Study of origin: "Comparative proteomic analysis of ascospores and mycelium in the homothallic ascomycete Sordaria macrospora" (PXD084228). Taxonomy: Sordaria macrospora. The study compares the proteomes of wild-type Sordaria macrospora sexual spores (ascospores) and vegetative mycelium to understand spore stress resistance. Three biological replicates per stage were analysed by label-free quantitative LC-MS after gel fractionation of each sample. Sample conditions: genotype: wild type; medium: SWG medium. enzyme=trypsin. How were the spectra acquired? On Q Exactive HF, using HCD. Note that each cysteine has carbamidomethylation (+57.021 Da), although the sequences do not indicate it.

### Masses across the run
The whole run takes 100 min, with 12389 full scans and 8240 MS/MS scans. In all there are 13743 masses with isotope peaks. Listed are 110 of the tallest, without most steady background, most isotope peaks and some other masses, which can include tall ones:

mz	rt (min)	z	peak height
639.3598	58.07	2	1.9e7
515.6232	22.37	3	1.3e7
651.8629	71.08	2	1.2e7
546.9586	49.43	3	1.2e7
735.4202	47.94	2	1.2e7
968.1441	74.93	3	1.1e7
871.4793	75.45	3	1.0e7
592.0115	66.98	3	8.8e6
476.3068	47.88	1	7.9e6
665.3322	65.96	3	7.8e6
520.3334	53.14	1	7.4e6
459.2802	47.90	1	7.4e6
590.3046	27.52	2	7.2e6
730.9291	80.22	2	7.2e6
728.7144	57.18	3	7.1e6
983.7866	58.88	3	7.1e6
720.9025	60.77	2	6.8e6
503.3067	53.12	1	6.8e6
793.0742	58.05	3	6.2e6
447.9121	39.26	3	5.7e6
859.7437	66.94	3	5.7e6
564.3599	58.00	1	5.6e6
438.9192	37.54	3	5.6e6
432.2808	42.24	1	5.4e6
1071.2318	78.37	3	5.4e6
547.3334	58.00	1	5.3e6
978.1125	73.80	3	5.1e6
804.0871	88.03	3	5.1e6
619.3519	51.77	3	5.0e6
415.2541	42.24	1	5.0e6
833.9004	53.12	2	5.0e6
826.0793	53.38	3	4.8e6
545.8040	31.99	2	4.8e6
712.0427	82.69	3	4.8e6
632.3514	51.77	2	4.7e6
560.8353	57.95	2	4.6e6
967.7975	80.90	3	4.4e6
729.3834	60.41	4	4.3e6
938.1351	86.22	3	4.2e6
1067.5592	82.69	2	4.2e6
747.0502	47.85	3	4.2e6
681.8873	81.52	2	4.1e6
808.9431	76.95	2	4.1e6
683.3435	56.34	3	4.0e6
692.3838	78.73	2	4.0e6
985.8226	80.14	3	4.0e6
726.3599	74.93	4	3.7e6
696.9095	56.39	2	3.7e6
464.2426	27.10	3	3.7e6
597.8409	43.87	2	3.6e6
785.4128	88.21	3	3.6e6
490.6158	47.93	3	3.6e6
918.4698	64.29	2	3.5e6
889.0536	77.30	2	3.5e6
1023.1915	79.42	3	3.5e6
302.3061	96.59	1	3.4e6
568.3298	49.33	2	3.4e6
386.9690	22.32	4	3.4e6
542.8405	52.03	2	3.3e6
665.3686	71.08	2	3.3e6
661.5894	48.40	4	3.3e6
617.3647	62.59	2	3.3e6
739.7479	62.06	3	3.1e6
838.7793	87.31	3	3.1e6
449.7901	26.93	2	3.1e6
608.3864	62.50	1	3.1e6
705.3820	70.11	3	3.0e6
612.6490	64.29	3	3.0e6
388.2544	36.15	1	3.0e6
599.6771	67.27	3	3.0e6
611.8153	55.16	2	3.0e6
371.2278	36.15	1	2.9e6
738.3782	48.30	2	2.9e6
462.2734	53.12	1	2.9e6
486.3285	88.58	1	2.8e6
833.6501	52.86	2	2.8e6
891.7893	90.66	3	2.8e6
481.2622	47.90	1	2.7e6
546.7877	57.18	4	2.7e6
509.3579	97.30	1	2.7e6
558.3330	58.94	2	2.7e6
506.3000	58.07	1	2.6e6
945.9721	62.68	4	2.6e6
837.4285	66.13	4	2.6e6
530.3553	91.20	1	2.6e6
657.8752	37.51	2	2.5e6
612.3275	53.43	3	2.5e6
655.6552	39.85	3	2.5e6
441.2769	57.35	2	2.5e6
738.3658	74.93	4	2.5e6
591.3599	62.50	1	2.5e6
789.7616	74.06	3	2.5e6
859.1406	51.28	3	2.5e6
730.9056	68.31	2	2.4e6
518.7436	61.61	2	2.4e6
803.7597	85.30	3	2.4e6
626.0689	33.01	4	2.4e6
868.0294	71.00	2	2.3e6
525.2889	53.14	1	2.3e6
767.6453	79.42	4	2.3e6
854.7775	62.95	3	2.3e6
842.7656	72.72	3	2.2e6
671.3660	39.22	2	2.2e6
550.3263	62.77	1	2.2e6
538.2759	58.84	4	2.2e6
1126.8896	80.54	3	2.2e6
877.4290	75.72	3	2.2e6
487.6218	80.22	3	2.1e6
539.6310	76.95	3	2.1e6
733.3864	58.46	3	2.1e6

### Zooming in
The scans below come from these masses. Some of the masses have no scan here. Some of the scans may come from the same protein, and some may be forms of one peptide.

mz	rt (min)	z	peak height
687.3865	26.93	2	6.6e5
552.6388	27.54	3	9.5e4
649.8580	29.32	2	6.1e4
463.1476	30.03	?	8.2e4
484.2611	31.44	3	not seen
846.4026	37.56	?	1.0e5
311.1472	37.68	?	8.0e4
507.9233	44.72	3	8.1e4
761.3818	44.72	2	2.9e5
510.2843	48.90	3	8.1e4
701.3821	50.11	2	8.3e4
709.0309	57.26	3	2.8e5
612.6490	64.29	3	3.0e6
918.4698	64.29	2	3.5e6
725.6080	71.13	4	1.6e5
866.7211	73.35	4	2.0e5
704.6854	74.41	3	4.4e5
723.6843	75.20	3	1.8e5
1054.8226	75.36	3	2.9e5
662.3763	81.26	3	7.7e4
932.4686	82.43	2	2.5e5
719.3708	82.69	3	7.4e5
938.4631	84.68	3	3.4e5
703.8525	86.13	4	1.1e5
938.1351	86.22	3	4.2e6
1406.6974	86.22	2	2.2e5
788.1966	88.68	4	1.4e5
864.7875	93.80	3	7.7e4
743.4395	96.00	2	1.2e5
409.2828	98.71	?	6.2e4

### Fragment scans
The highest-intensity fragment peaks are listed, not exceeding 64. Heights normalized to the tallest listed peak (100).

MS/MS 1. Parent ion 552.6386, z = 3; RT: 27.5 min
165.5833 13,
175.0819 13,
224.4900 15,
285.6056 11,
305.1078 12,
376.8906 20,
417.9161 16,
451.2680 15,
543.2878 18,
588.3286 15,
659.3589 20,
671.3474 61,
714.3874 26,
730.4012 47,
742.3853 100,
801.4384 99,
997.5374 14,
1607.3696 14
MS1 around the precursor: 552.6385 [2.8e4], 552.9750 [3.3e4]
Annotated peaks: y3 +YIR (451.27); y4 +H (588.33); y5 +A (659.36); y6 +A (730.40); y7 +A (801.44); b5 (543.29); b7 +AG (671.35); b8 +A (742.39); b11 +IAA (997.54); a8 (714.39)
Proposed peptide: REASVAGAIAAAHYIR, probability 0.99

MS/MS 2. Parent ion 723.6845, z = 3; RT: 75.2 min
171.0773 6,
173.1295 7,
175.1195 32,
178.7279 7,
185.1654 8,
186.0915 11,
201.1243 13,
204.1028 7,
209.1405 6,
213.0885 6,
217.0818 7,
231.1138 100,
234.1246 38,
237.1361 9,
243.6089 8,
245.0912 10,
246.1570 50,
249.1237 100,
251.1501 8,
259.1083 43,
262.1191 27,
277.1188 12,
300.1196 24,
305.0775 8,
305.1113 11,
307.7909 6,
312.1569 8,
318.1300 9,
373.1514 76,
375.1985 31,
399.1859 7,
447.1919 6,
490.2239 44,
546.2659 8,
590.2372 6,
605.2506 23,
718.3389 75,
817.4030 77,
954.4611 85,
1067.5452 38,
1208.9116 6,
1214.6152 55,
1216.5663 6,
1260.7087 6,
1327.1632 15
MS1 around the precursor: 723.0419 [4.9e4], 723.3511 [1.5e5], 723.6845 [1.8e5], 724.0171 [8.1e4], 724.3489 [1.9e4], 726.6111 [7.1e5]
Annotated peaks: y1 +R (175.12); y2 +A (246.16); y3 +E (375.20); y4 +D (490.22); y5 +D (605.25); y6 +L (718.34); y7 +V (817.40); y8 +H (954.46); y9 +L (1067.55); y10 +F (1214.62); b2 +EF (277.12); b2-H2O (259.11); b3-H2O (373.15); a2 (249.12); int TV-CO (173.13); int TV (201.12); int HV-CO (209.14); int SE (217.08); int FN-CO (234.12); int HV (237.14); int LH (251.15); int FN (262.12); int SET-H2O (300.12); int SET (318.13)
Proposed peptide: EFNFSETVFLHVLDDEAR picked at isotope +1, probability 0.99

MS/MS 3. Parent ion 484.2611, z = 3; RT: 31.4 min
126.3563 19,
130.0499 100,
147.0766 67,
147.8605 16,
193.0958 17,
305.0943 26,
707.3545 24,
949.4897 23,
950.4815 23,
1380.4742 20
Annotated peaks: nothing assigned
Proposed peptide: EETEHWLLHKK picked at isotope +1, probability 0.25

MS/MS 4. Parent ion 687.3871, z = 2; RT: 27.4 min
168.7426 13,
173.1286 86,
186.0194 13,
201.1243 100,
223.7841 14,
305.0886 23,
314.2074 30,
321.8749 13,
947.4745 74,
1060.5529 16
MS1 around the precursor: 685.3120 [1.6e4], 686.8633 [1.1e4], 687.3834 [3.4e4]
Annotated peaks: y11 (947.47); y12 +I (1060.55); b2 +TV (201.12); b3 +I (314.21); a2 (173.13)
Proposed peptide: TVIIGGGDTATVAAK, probability 0.60

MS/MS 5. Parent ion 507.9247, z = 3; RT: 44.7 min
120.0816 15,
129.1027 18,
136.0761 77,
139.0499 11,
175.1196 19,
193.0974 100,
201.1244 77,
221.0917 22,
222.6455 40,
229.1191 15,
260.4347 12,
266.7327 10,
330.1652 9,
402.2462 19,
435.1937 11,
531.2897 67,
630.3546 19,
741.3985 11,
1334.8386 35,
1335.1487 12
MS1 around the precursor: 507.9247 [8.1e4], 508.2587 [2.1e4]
Annotated peaks: y1 +R (175.12); y3 +LN (402.25); y4 +E (531.29); y5 +V (630.35); b2 +GY (221.09); b4 +VD (435.19); y6-NH3 (741.40); a2 (193.10); int DI-CO (201.12); int DI (229.12); int DIT (330.17); immonium Y (136.08)
Proposed peptide: GYVDITDQVELNR, probability 0.99

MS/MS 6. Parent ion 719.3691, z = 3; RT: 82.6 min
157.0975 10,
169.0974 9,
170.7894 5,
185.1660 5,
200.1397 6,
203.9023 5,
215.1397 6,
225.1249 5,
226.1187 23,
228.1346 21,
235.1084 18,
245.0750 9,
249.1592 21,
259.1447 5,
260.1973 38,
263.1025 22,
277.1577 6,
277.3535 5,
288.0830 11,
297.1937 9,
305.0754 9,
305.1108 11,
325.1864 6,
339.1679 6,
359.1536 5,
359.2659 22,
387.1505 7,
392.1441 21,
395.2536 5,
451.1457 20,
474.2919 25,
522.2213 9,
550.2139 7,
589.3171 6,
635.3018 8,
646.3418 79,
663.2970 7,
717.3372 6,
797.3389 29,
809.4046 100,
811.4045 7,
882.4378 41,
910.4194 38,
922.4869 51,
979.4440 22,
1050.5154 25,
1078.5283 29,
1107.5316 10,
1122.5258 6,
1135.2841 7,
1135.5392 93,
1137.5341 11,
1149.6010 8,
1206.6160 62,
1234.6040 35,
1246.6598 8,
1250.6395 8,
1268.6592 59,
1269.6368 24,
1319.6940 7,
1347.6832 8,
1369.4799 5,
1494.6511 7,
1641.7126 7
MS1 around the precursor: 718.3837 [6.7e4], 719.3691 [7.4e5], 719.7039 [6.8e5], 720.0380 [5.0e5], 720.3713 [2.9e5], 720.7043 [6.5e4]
Annotated peaks: y2 +LK (260.20); y3 +V (359.27); y4 +D (474.29); y5 +D (589.32); y6 +G (646.34); y7 +Y (809.40); y8 +L (922.49); y11 +AGV (1149.60); y12 +P (1246.66); b2 +GV (157.10); b7 (797.34); b8 +L (910.42); b10 +PA (1078.53); b11 +G (1135.54); b12 +V (1234.60); b13 +L (1347.68); a8 (882.44); a10 (1050.52); a12 (1206.62); a13 (1319.69); int PA (169.10); int LN-CO (200.14); int PAG (226.12); int LN (228.13); int GDD (288.08); int NLP (325.19); int GDDV (387.15); int YGDD (451.15)
Proposed peptide: GVFDELNLPAGVLYGDDVLK plus a sodium ion in place of a proton (+21.982 Da), site not determined, probability 0.90

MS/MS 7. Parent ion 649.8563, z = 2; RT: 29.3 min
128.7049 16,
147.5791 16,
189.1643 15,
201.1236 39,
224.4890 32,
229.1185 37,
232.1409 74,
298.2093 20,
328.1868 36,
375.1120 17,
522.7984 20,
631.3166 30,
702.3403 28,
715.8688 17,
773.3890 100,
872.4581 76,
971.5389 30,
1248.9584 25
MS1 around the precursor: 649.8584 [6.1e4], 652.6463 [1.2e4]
Annotated peaks: y2 +GR (232.14); y7 (631.32); y9 +AA (773.39); y10 +V (872.46); b2 +EV (229.12); b3 +V (328.19); a2 (201.12)
Proposed peptide: EVVVVAAGGVADGR, probability 0.99

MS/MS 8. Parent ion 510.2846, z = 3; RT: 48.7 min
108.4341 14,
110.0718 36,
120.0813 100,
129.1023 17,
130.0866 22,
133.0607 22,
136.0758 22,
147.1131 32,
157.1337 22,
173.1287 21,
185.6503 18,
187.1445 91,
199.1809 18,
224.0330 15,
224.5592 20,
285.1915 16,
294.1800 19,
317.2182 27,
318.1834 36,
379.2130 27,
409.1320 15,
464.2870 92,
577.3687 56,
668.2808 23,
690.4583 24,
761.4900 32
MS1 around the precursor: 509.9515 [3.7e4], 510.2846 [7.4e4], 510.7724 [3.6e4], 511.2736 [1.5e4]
Annotated peaks: y1 +K (147.11); y3 +GI (317.22); y4 +F (464.29); y5 +I (577.37); y6 +L (690.46); y7 +A (761.49); b3 +LQH (379.21); b5 +CE (668.28); y1-H2O (129.10); y1-NH3 (130.09); int IFG (318.18); immonium H (110.07); immonium F (120.08)
Proposed peptide: LQHCEVALIFGIK picked at isotope +1, probability 0.99

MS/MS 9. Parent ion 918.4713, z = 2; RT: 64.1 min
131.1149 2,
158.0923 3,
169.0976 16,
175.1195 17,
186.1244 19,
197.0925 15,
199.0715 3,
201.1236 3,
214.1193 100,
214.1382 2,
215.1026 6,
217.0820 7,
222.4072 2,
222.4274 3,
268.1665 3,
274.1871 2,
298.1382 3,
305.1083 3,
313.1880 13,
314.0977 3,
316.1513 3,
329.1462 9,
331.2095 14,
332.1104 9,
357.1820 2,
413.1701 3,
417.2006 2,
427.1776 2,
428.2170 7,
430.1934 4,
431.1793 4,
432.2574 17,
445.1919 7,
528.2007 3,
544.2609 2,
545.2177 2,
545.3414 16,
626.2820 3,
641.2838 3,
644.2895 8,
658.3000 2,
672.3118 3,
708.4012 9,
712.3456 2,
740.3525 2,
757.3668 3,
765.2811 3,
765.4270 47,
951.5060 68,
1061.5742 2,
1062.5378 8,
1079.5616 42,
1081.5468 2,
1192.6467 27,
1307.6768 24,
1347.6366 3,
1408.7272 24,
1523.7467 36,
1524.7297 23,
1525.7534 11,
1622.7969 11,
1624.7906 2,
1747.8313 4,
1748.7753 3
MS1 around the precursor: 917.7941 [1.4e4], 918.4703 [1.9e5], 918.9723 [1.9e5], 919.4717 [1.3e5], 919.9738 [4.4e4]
Annotated peaks: y1 +R (175.12); y2 +V (274.19); y3 +G (331.21); y4 +T (432.26); y5 +L (545.34); y6 +Y (708.40); y7 +G (765.43); y8 +W (951.51); y9 +Q (1079.56); y10 +L (1192.65); y11 +D (1307.68); y12 +T (1408.73); y13 +D (1523.75); b2 +VN (214.12); b3 +V (313.19); b4 +D (428.22); b6 +TD (644.29); b7 +L (757.37); y1-NH3 (158.09); y9-NH3 (1062.54); b2-NH3 (197.09); b6-H2O (626.28); b7-NH3 (740.35); a2 (186.12); int DT-H2O (199.07); int VD (215.10); int DT (217.08); int VDT-H2O (298.14); int DTD-H2O (314.10); int VDT (316.15); int NVD (329.15); int DTD (332.11); int NVDT (430.19); int VDTD (431.18); int DTDL (445.19)
Proposed peptide: VNVDTDLQWGYLTGVR, probability 0.99

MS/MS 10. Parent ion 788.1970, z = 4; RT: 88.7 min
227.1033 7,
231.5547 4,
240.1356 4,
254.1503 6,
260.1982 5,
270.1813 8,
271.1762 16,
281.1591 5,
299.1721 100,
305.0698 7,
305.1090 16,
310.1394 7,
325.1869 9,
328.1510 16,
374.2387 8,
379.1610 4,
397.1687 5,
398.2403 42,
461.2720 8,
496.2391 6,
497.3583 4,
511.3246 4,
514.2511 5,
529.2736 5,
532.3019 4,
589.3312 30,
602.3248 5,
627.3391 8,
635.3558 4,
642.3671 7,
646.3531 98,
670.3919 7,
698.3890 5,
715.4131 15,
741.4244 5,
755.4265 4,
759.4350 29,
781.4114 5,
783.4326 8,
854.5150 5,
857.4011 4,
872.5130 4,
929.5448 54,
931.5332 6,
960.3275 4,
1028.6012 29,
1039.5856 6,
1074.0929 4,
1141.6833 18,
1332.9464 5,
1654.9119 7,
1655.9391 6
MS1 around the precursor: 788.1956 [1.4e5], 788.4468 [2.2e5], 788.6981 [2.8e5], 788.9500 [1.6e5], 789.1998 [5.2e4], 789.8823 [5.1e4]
Annotated peaks: y2 +IK (260.20); y3 +N (374.24); y4 +S (461.27); y5 +A (532.30); y6 +G (589.33); y7 +G (646.35); y8 +L (759.44); y9 +L (872.51); y10 +G (929.54); y11 +V (1028.60); y12 +L (1141.68); y17 (1654.91); b3 +NAI (299.17); b4 +V (398.24); b5 +I (511.32); b7 +GF (715.41); b11 (1039.59); y8-H2O (741.42); y9-H2O (854.52); b3-H2O (281.16); b7-NH3 (698.39); a3 (271.18); int PE (227.10); int PGV (254.15); int VIG (270.18); int PET-H2O (310.14); int PGVA (325.19); int PET (328.15); int PETSV (514.25)
Proposed peptide: NAIVIGFPGVALGASQPETSVLVGLLGGASNIK, probability 0.99

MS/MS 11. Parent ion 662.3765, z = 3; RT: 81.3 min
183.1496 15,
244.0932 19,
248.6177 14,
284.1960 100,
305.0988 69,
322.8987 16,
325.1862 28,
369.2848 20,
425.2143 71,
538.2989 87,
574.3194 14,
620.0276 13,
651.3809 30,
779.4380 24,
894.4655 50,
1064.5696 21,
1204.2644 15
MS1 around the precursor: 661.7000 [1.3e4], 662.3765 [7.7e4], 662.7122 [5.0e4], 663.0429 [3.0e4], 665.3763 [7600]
Annotated peaks: y3 +YSR (425.21); y4 +L (538.30); y5 +L (651.38); y6 +Q (779.44); y7 +D (894.47); y9 +GI (1064.57); b3 +LGL (284.20); int DQ (244.09); int PLN (325.19)
Proposed peptide: LGLIPLNAEGIDQLLYSR, probability 0.90

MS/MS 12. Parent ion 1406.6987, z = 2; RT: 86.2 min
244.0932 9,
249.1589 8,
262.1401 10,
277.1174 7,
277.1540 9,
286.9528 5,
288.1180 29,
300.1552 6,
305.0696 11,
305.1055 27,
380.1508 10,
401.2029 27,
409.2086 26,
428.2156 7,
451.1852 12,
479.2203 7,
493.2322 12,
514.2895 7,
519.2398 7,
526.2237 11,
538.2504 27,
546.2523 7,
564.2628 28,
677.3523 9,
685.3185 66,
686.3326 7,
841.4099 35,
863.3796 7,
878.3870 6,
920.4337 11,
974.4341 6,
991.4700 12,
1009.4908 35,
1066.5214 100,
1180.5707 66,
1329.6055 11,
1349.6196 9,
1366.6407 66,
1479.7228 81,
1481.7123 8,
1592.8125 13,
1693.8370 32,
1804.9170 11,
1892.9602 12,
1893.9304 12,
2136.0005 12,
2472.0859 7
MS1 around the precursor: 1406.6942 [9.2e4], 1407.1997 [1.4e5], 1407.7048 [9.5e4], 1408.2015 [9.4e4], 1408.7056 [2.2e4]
Annotated peaks: y2 +DK (262.14); y3 +F (409.21); y4 +E (538.25); y5 +F (685.32); y7 +GV (841.41); y9 +PA (1009.49); y10 +G (1066.52); y11 +N (1180.57); y12 +W (1366.64); y13 +L (1479.72); y14 +I (1592.81); y15 +T (1693.84); y17 +AQ (1892.96); b2 +LY (277.15); b4 +TD (493.23); b5 +A (564.26); b6 +I (677.35); b8 +NE (920.43); b9 +A (991.47); y12-NH3 (1349.62); b5-H2O (546.25); b9-NH3 (974.43); a2 (249.16); int NE (244.09); int FE (277.12); int TDA (288.12); int DAI (300.16); int TDAI (401.20); int AINE (428.22); int YTDA (451.19)
Proposed peptide: LYTDAINEAQTILWNGPAGVFEFDK, probability 0.99

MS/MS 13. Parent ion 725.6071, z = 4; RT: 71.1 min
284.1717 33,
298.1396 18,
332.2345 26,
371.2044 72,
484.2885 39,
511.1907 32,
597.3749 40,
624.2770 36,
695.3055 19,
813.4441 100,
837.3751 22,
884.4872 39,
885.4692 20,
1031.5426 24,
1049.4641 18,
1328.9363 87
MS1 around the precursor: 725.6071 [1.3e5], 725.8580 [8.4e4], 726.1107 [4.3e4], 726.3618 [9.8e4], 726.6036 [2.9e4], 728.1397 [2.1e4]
Annotated peaks: y2 +HK (284.17); y3 +S (371.20); y4 +L (484.29); y5 +I (597.37); y7 +SE (813.44); y8 +A (884.49); y9 +F (1031.54); b4 (511.19); b5 +I (624.28); b6 +A (695.31)
Proposed peptide: [Gln->pyro-Glu]-QDFHIAGESYAGHYIPVFASEILSHK, probability 0.90

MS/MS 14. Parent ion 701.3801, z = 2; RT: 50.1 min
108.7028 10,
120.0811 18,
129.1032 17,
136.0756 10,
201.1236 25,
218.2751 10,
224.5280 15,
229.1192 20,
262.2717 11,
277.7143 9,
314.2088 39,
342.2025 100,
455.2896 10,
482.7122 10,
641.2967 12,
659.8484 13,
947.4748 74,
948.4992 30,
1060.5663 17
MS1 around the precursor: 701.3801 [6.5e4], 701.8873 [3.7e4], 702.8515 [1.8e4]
Annotated peaks: y11 (947.47); y12 +I (1060.57); b2 +[Formyl]-TV (229.12); b3 +I (342.20); b4 +I (455.29); y1-H2O (129.10); a2 (201.12); a3 (314.21)
Proposed peptide: [Formyl]-TVIIGGGDTATVAAK, probability 0.35

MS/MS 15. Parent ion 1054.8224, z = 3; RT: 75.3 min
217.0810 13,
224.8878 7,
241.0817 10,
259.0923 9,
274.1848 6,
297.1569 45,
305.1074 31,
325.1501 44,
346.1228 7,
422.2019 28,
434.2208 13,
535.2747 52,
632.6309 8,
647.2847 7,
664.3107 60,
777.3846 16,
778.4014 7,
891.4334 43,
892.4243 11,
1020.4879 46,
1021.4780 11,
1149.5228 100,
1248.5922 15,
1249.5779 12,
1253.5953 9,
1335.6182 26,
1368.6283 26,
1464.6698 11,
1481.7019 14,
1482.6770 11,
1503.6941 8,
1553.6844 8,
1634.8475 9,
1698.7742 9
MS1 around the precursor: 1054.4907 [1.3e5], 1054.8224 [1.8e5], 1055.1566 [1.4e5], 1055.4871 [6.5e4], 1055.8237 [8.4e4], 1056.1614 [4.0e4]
Annotated peaks: y2 +VR (274.18); y3 +C (434.22); y4 +T (535.27); y5 +E (664.31); y6 +I (777.38); y7 +N (891.43); y8 +E (1020.49); y9 +E (1149.52); y10 +V (1248.59); y11 +S (1335.62); y12 +E (1464.67); y5-NH3 (647.28); b4-NH3 (325.15); b5-NH3 (422.20); int SE (217.08); int EE-H2O (241.08); int EE (259.09); int SEE (346.12)
Proposed peptide: ANGVPLFSSHMIDLSEESVEENIETCVR, probability 0.90

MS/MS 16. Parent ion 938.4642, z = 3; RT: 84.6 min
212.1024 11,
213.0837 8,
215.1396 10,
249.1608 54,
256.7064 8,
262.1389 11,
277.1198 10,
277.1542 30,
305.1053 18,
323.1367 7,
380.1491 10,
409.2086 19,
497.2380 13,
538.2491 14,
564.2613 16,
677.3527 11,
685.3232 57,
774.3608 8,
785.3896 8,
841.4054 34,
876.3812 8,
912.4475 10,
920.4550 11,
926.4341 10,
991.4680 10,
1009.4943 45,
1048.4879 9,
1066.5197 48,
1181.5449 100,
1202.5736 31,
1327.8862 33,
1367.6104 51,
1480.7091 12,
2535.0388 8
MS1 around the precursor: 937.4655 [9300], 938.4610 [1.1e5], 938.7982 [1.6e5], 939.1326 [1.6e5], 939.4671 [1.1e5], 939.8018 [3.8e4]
Against scan 12, the neutral mass is about 0.99 Da heavier. Recurring here: that scan's b9, y2, y3, y4, y5, y7, y9 and y10. Shifted by that mass: scan 12's y11 to 1181.54, y12 to 1367.61, y13 to 1480.71.
Annotated peaks: y2 +DK (262.14); y3 +F (409.21); y4 +E (538.25); y5 +F (685.32); y7 +GV (841.41); y8 +A (912.45); y9 +P (1009.49); y10 +G (1066.52); y11 +N[Deamidated] (1181.54); y12 +W (1367.61); y13 +L (1480.71); b2 +LY (277.15); b5 +TDA (564.26); b6 +I (677.35); b9 +NEA (991.47); b7-NH3 (774.36); b11-H2O (1202.57); a2 (249.16); int TI (215.14); int FE (277.12)
Proposed peptide: LYTDAINEAQTILWN[Deamidated]GPAGVFEFDK, probability 0.99

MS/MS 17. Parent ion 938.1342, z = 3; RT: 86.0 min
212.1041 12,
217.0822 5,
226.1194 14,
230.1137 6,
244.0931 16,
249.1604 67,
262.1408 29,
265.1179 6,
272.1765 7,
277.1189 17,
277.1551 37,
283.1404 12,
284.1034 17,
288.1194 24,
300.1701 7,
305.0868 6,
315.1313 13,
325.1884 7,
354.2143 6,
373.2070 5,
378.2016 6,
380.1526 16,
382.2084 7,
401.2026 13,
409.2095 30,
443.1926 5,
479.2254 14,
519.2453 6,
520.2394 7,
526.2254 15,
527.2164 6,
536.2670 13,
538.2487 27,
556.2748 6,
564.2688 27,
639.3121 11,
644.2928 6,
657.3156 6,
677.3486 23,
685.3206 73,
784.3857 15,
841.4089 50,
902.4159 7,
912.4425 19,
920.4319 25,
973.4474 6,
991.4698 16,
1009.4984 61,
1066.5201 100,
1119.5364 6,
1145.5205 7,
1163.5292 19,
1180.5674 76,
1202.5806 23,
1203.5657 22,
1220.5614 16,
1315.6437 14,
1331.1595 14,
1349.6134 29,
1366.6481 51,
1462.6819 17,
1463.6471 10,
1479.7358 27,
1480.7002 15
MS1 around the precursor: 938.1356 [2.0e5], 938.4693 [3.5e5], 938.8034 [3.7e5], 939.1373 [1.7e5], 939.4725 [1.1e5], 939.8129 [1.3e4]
The same neutral mass as scan 12, in a different charge state and at about the same time. The peaks in common include that scan's y4, y5, y7, y9, y10, y11, y12 and y13.
Annotated peaks: y2 +DK (262.14); y3 +F (409.21); y4 +E (538.25); y5 +F (685.32); y6 +V (784.39); y7 +G (841.41); y8 +A (912.44); y9 +P (1009.50); y10 +G (1066.52); y11 +N (1180.57); y12 +W (1366.65); y13 +L (1479.74); b2 +LY (277.16); b3 +T (378.20); b5 +DA (564.27); b6 +I (677.35); b8 +NE (920.43); b9 +A (991.47); b10 +Q (1119.54); b11 +T (1220.56); y4-H2O (520.24); y11-NH3 (1163.53); y12-NH3 (1349.61); y13-NH3 (1462.68); b8-H2O (902.42); b9-H2O (973.45); b11-H2O (1202.58); b11-NH3 (1203.57); b12-H2O (1315.64); a2 (249.16); int QT-H2O (212.10); int TD (217.08); int GPA (226.12); int QT (230.11); int NE (244.09); int YT (265.12); int LW-CO (272.18); int FE (277.12); int GPAG (283.14); int TDA (288.12); int LW (300.17); int NEA (315.13); int PAGV (325.19); int TDAI (401.20)
Proposed peptide: LYTDAINEAQTILWNGPAGVFEFDK, probability 0.99

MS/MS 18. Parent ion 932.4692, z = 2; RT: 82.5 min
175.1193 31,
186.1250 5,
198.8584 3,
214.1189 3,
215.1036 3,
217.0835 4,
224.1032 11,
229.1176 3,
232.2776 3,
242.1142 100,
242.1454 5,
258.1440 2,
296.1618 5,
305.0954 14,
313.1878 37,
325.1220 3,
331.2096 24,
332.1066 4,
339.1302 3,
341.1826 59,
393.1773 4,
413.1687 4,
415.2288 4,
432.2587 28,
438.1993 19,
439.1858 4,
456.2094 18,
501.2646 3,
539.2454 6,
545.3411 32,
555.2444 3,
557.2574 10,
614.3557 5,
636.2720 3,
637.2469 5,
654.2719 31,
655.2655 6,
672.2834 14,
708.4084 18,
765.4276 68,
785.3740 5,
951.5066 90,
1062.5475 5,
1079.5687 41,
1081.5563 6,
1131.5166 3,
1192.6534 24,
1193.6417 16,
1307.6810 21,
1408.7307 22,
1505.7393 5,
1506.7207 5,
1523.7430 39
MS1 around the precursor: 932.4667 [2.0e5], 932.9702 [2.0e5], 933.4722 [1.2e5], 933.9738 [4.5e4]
Compared with scan 9, the neutral mass is about 28.00 Da heavier. Shared peaks include scan 9's y6, y7, y8, y9, y10, y11, y12 and y13. Moved by the same mass: that scan's b2 to 242.11, b3 to 341.18, b4 to 456.21, b6 to 672.28, b7 to 785.37.
Annotated peaks: y1 +R (175.12); y3 +GV (331.21); y4 +T (432.26); y5 +L (545.34); y6 +Y (708.41); y7 +G (765.43); y8 +W (951.51); y9 +Q (1079.57); y10 +L (1192.65); y11 +D (1307.68); y12 +T (1408.73); y13 +D (1523.74); b2 +[Formyl]-VN (242.11); b3 +V (341.18); b4 +D (456.21); b5 +T (557.26); b6 +D (672.28); b7 +L (785.37); y4-NH3 (415.23); y9-NH3 (1062.55); y13-H2O (1505.74); y13-NH3 (1506.72); b2-H2O (224.10); b4-H2O (438.20); b4-NH3 (439.19); b5-H2O (539.25); b6-H2O (654.27); b6-NH3 (655.27); a2 (214.12); a3 (313.19); int VD (215.10); int DT (217.08); int DL (229.12); int TGV (258.14)
Proposed peptide: [Formyl]-VNVDTDLQWGYLTGVR, probability 0.90

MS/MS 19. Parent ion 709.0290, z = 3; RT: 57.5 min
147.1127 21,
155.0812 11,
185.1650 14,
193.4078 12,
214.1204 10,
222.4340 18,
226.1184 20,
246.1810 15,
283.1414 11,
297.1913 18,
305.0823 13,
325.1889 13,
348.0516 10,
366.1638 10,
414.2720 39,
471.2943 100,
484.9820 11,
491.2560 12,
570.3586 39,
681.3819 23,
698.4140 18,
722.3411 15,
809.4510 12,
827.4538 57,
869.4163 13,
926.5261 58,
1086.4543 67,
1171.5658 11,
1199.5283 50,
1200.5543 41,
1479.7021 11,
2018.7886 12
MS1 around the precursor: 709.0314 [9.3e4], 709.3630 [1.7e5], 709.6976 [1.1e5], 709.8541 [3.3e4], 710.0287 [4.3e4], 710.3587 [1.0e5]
Annotated peaks: y1 +K (147.11); y2 +V (246.18); y4 +PA (414.27); y5 +G (471.29); y6 +V (570.36); y7 +Q (698.41); y8 +E (827.45); y9 +V (926.53); b7 (722.34); b8 +F (869.42); b10 +CG (1086.45); b11 +I (1199.53); y7-NH3 (681.38); y8-H2O (809.45); int GP (155.08); int GPA (226.12)
Proposed peptide: GDILGHEFCGIVEQVGPAVK, probability 0.99

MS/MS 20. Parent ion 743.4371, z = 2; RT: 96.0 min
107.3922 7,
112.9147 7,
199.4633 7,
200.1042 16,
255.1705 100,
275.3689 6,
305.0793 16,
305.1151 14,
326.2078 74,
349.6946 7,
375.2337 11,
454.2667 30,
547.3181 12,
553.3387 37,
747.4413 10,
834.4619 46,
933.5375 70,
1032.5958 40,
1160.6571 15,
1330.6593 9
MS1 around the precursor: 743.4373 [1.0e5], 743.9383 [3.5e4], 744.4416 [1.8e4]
Annotated peaks: y3 +SLR (375.23); y5 +TA (547.32); y7 +SI (747.44); y8 +S (834.46); y9 +V (933.54); y10 +V (1032.60); y11 +Q (1160.66); b2 +[Formyl]-LI (255.17); b3 +A (326.21); b4 +Q (454.27); b5 +V (553.34); int AQ (200.10)
Proposed peptide: [Formyl]-LIAQVVSSITASLR, probability 0.90

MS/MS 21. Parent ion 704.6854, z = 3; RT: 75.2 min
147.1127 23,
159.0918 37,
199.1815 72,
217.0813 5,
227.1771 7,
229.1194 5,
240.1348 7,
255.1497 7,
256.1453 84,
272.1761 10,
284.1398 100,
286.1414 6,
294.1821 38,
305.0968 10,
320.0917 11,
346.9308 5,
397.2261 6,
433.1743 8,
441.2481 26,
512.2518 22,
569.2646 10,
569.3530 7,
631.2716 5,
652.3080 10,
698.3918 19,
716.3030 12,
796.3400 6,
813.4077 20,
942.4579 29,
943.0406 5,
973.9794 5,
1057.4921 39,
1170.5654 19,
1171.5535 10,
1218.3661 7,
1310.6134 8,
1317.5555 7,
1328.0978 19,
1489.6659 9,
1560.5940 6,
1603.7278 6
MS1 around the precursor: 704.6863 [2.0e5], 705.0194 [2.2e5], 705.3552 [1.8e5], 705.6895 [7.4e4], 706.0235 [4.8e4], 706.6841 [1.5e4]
Annotated peaks: y1 +K (147.11); y2 +F (294.18); y3 +F (441.25); y4 +K (569.35); y5 +E (698.39); y6 +D (813.41); y8 +DE (1057.49); y12 (1489.67); b2 +LL (227.18); b8 (942.46); b10 +LD (1170.57); a2 (199.18); int LD (229.12); int PW-CO (256.15); int PW (284.14); int LDG (286.14); int DGM[Oxidation] (320.09); int LPW (397.23); int LDGM[Oxidation] (433.17); int PWLD (512.25); immonium W (159.09)
Proposed peptide: LLPWLDGM[Oxidation]LDEDEKFFK, probability 0.99

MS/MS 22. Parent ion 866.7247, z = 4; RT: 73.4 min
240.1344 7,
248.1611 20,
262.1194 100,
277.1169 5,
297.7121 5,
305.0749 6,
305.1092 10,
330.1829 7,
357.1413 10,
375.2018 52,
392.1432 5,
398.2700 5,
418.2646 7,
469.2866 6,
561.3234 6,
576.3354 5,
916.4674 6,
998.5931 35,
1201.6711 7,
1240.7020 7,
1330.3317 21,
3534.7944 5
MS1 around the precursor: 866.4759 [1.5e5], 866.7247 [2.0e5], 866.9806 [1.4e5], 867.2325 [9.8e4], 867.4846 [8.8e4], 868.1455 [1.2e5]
Annotated peaks: y5 (561.32); y9 (998.59); y12 +GGK (1240.70); b2 +FN (262.12); b3 +L (375.20)
Proposed peptide: FNLLSASEVSGTGLVHAGAN[Deamidated]LLAGGKPLQVAETLK, probability 0.45; FNLLSASEVSGTGLVHAGANLLAGGKPLQVAETLK picked at isotope +1, probability 0.15
A deamidated peptide is hard to tell from a heavier isotope of the unmodified one.

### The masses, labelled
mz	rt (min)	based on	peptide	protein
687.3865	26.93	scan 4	TVIIGGGDTATVAAK (uncertain)	Phosphoglycerate kinase (A0A8S8ZW14), if the peptide is right
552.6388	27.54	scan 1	REASVAGAIAAAHYIR	Fructose-bisphosphate aldolase (A0A8S8ZDL3)
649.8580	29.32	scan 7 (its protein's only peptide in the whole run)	EVVVVAAGGVADGR	Nitronate monooxygenase domain-containing protein (A0A8S8ZWE9) (rests on one peptide)
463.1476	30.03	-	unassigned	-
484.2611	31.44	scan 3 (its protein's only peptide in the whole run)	EETEHWLLHKK picked at isotope +1 (only a guess)	Glycylpeptide N-tetradecanoyltransferase (A0A8S8ZCQ8), if the peptide is right (rests on one peptide)
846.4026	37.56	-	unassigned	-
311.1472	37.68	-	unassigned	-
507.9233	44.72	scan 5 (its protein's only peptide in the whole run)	GYVDITDQVELNR	PITH domain-containing protein (A0A8S8ZSY9) (rests on one peptide)
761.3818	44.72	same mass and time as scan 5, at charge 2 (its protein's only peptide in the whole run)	GYVDITDQVELNR	PITH domain-containing protein (A0A8S8ZSY9) (rests on one peptide)
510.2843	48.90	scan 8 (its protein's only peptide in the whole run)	LQHCEVALIFGIK picked at isotope +1	Dienelactone hydrolase domain-containing protein (A0A8S8ZC76) (rests on one peptide)
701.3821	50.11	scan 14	[Formyl]-TVIIGGGDTATVAAK (only a guess)	Phosphoglycerate kinase (A0A8S8ZW14), if the peptide is right
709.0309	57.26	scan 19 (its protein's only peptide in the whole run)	GDILGHEFCGIVEQVGPAVK	Alcohol dehydrogenase-like N-terminal domain-containing protein (A0A8S8ZFX1) (rests on one peptide)
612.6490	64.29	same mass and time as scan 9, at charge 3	VNVDTDLQWGYLTGVR	Fructose-bisphosphate aldolase (A0A8S8ZDL3)
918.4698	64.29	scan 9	VNVDTDLQWGYLTGVR	Fructose-bisphosphate aldolase (A0A8S8ZDL3)
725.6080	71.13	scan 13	[Gln->pyro-Glu]-QDFHIAGESYAGHYIPVFASEILSHK	Carboxypeptidase (A0A8S8ZX07)
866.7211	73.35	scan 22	FNLLSASEVSGTGLVHAGAN[Deamidated]LLAGGKPLQVAETLK (only a guess)	Cytochrome b-c1 complex subunit 2, mitochondrial (A0A8S8ZML6), if the peptide is right
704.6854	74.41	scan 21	LLPWLDGM[Oxidation]LDEDEKFFK	Fructose-bisphosphate aldolase (A0A8S8ZDL3)
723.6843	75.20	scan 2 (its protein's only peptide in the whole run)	EFNFSETVFLHVLDDEAR picked at isotope +1	Diaminopimelate epimerase-like protein (A0A8S8ZXI9) (rests on one peptide)
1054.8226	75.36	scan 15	ANGVPLFSSHMIDLSEESVEENIETCVR	Fructose-bisphosphate aldolase (A0A8S8ZDL3)
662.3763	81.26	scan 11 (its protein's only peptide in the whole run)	LGLIPLNAEGIDQLLYSR	DNA-directed RNA polymerase II subunit RPB3 (A0A8S8ZRG0) (rests on one peptide)
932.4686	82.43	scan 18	[Formyl]-VNVDTDLQWGYLTGVR	Fructose-bisphosphate aldolase (A0A8S8ZDL3)
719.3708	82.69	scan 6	GVFDELNLPAGVLYGDDVLK and a sodium ion in place of a proton (+21.982 Da), position not fixed by the fragments	Fructose-bisphosphate aldolase (A0A8S8ZDL3)
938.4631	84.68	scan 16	LYTDAINEAQTILWN[Deamidated]GPAGVFEFDK	Phosphoglycerate kinase (A0A8S8ZW14)
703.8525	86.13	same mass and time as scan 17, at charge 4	LYTDAINEAQTILWNGPAGVFEFDK	Phosphoglycerate kinase (A0A8S8ZW14)
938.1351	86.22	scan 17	LYTDAINEAQTILWNGPAGVFEFDK	Phosphoglycerate kinase (A0A8S8ZW14)
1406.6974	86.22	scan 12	LYTDAINEAQTILWNGPAGVFEFDK	Phosphoglycerate kinase (A0A8S8ZW14)
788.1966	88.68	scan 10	NAIVIGFPGVALGASQPETSVLVGLLGGASNIK	Cytochrome b-c1 complex subunit 2, mitochondrial (A0A8S8ZML6)
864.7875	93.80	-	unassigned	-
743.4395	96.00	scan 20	[Formyl]-LIAQVVSSITASLR	Tubulin alpha chain (A0A8S8ZBB6)
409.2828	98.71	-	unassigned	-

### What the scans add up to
- Scans 1, 6, 9, 15, 18 and 21: 5 peptides of Fructose-bisphosphate aldolase (SMACR_08213, A0A8S8ZDL3). These scans cover residues 2-21, 82-97, 118-162 and 289-304 of its 362 residues.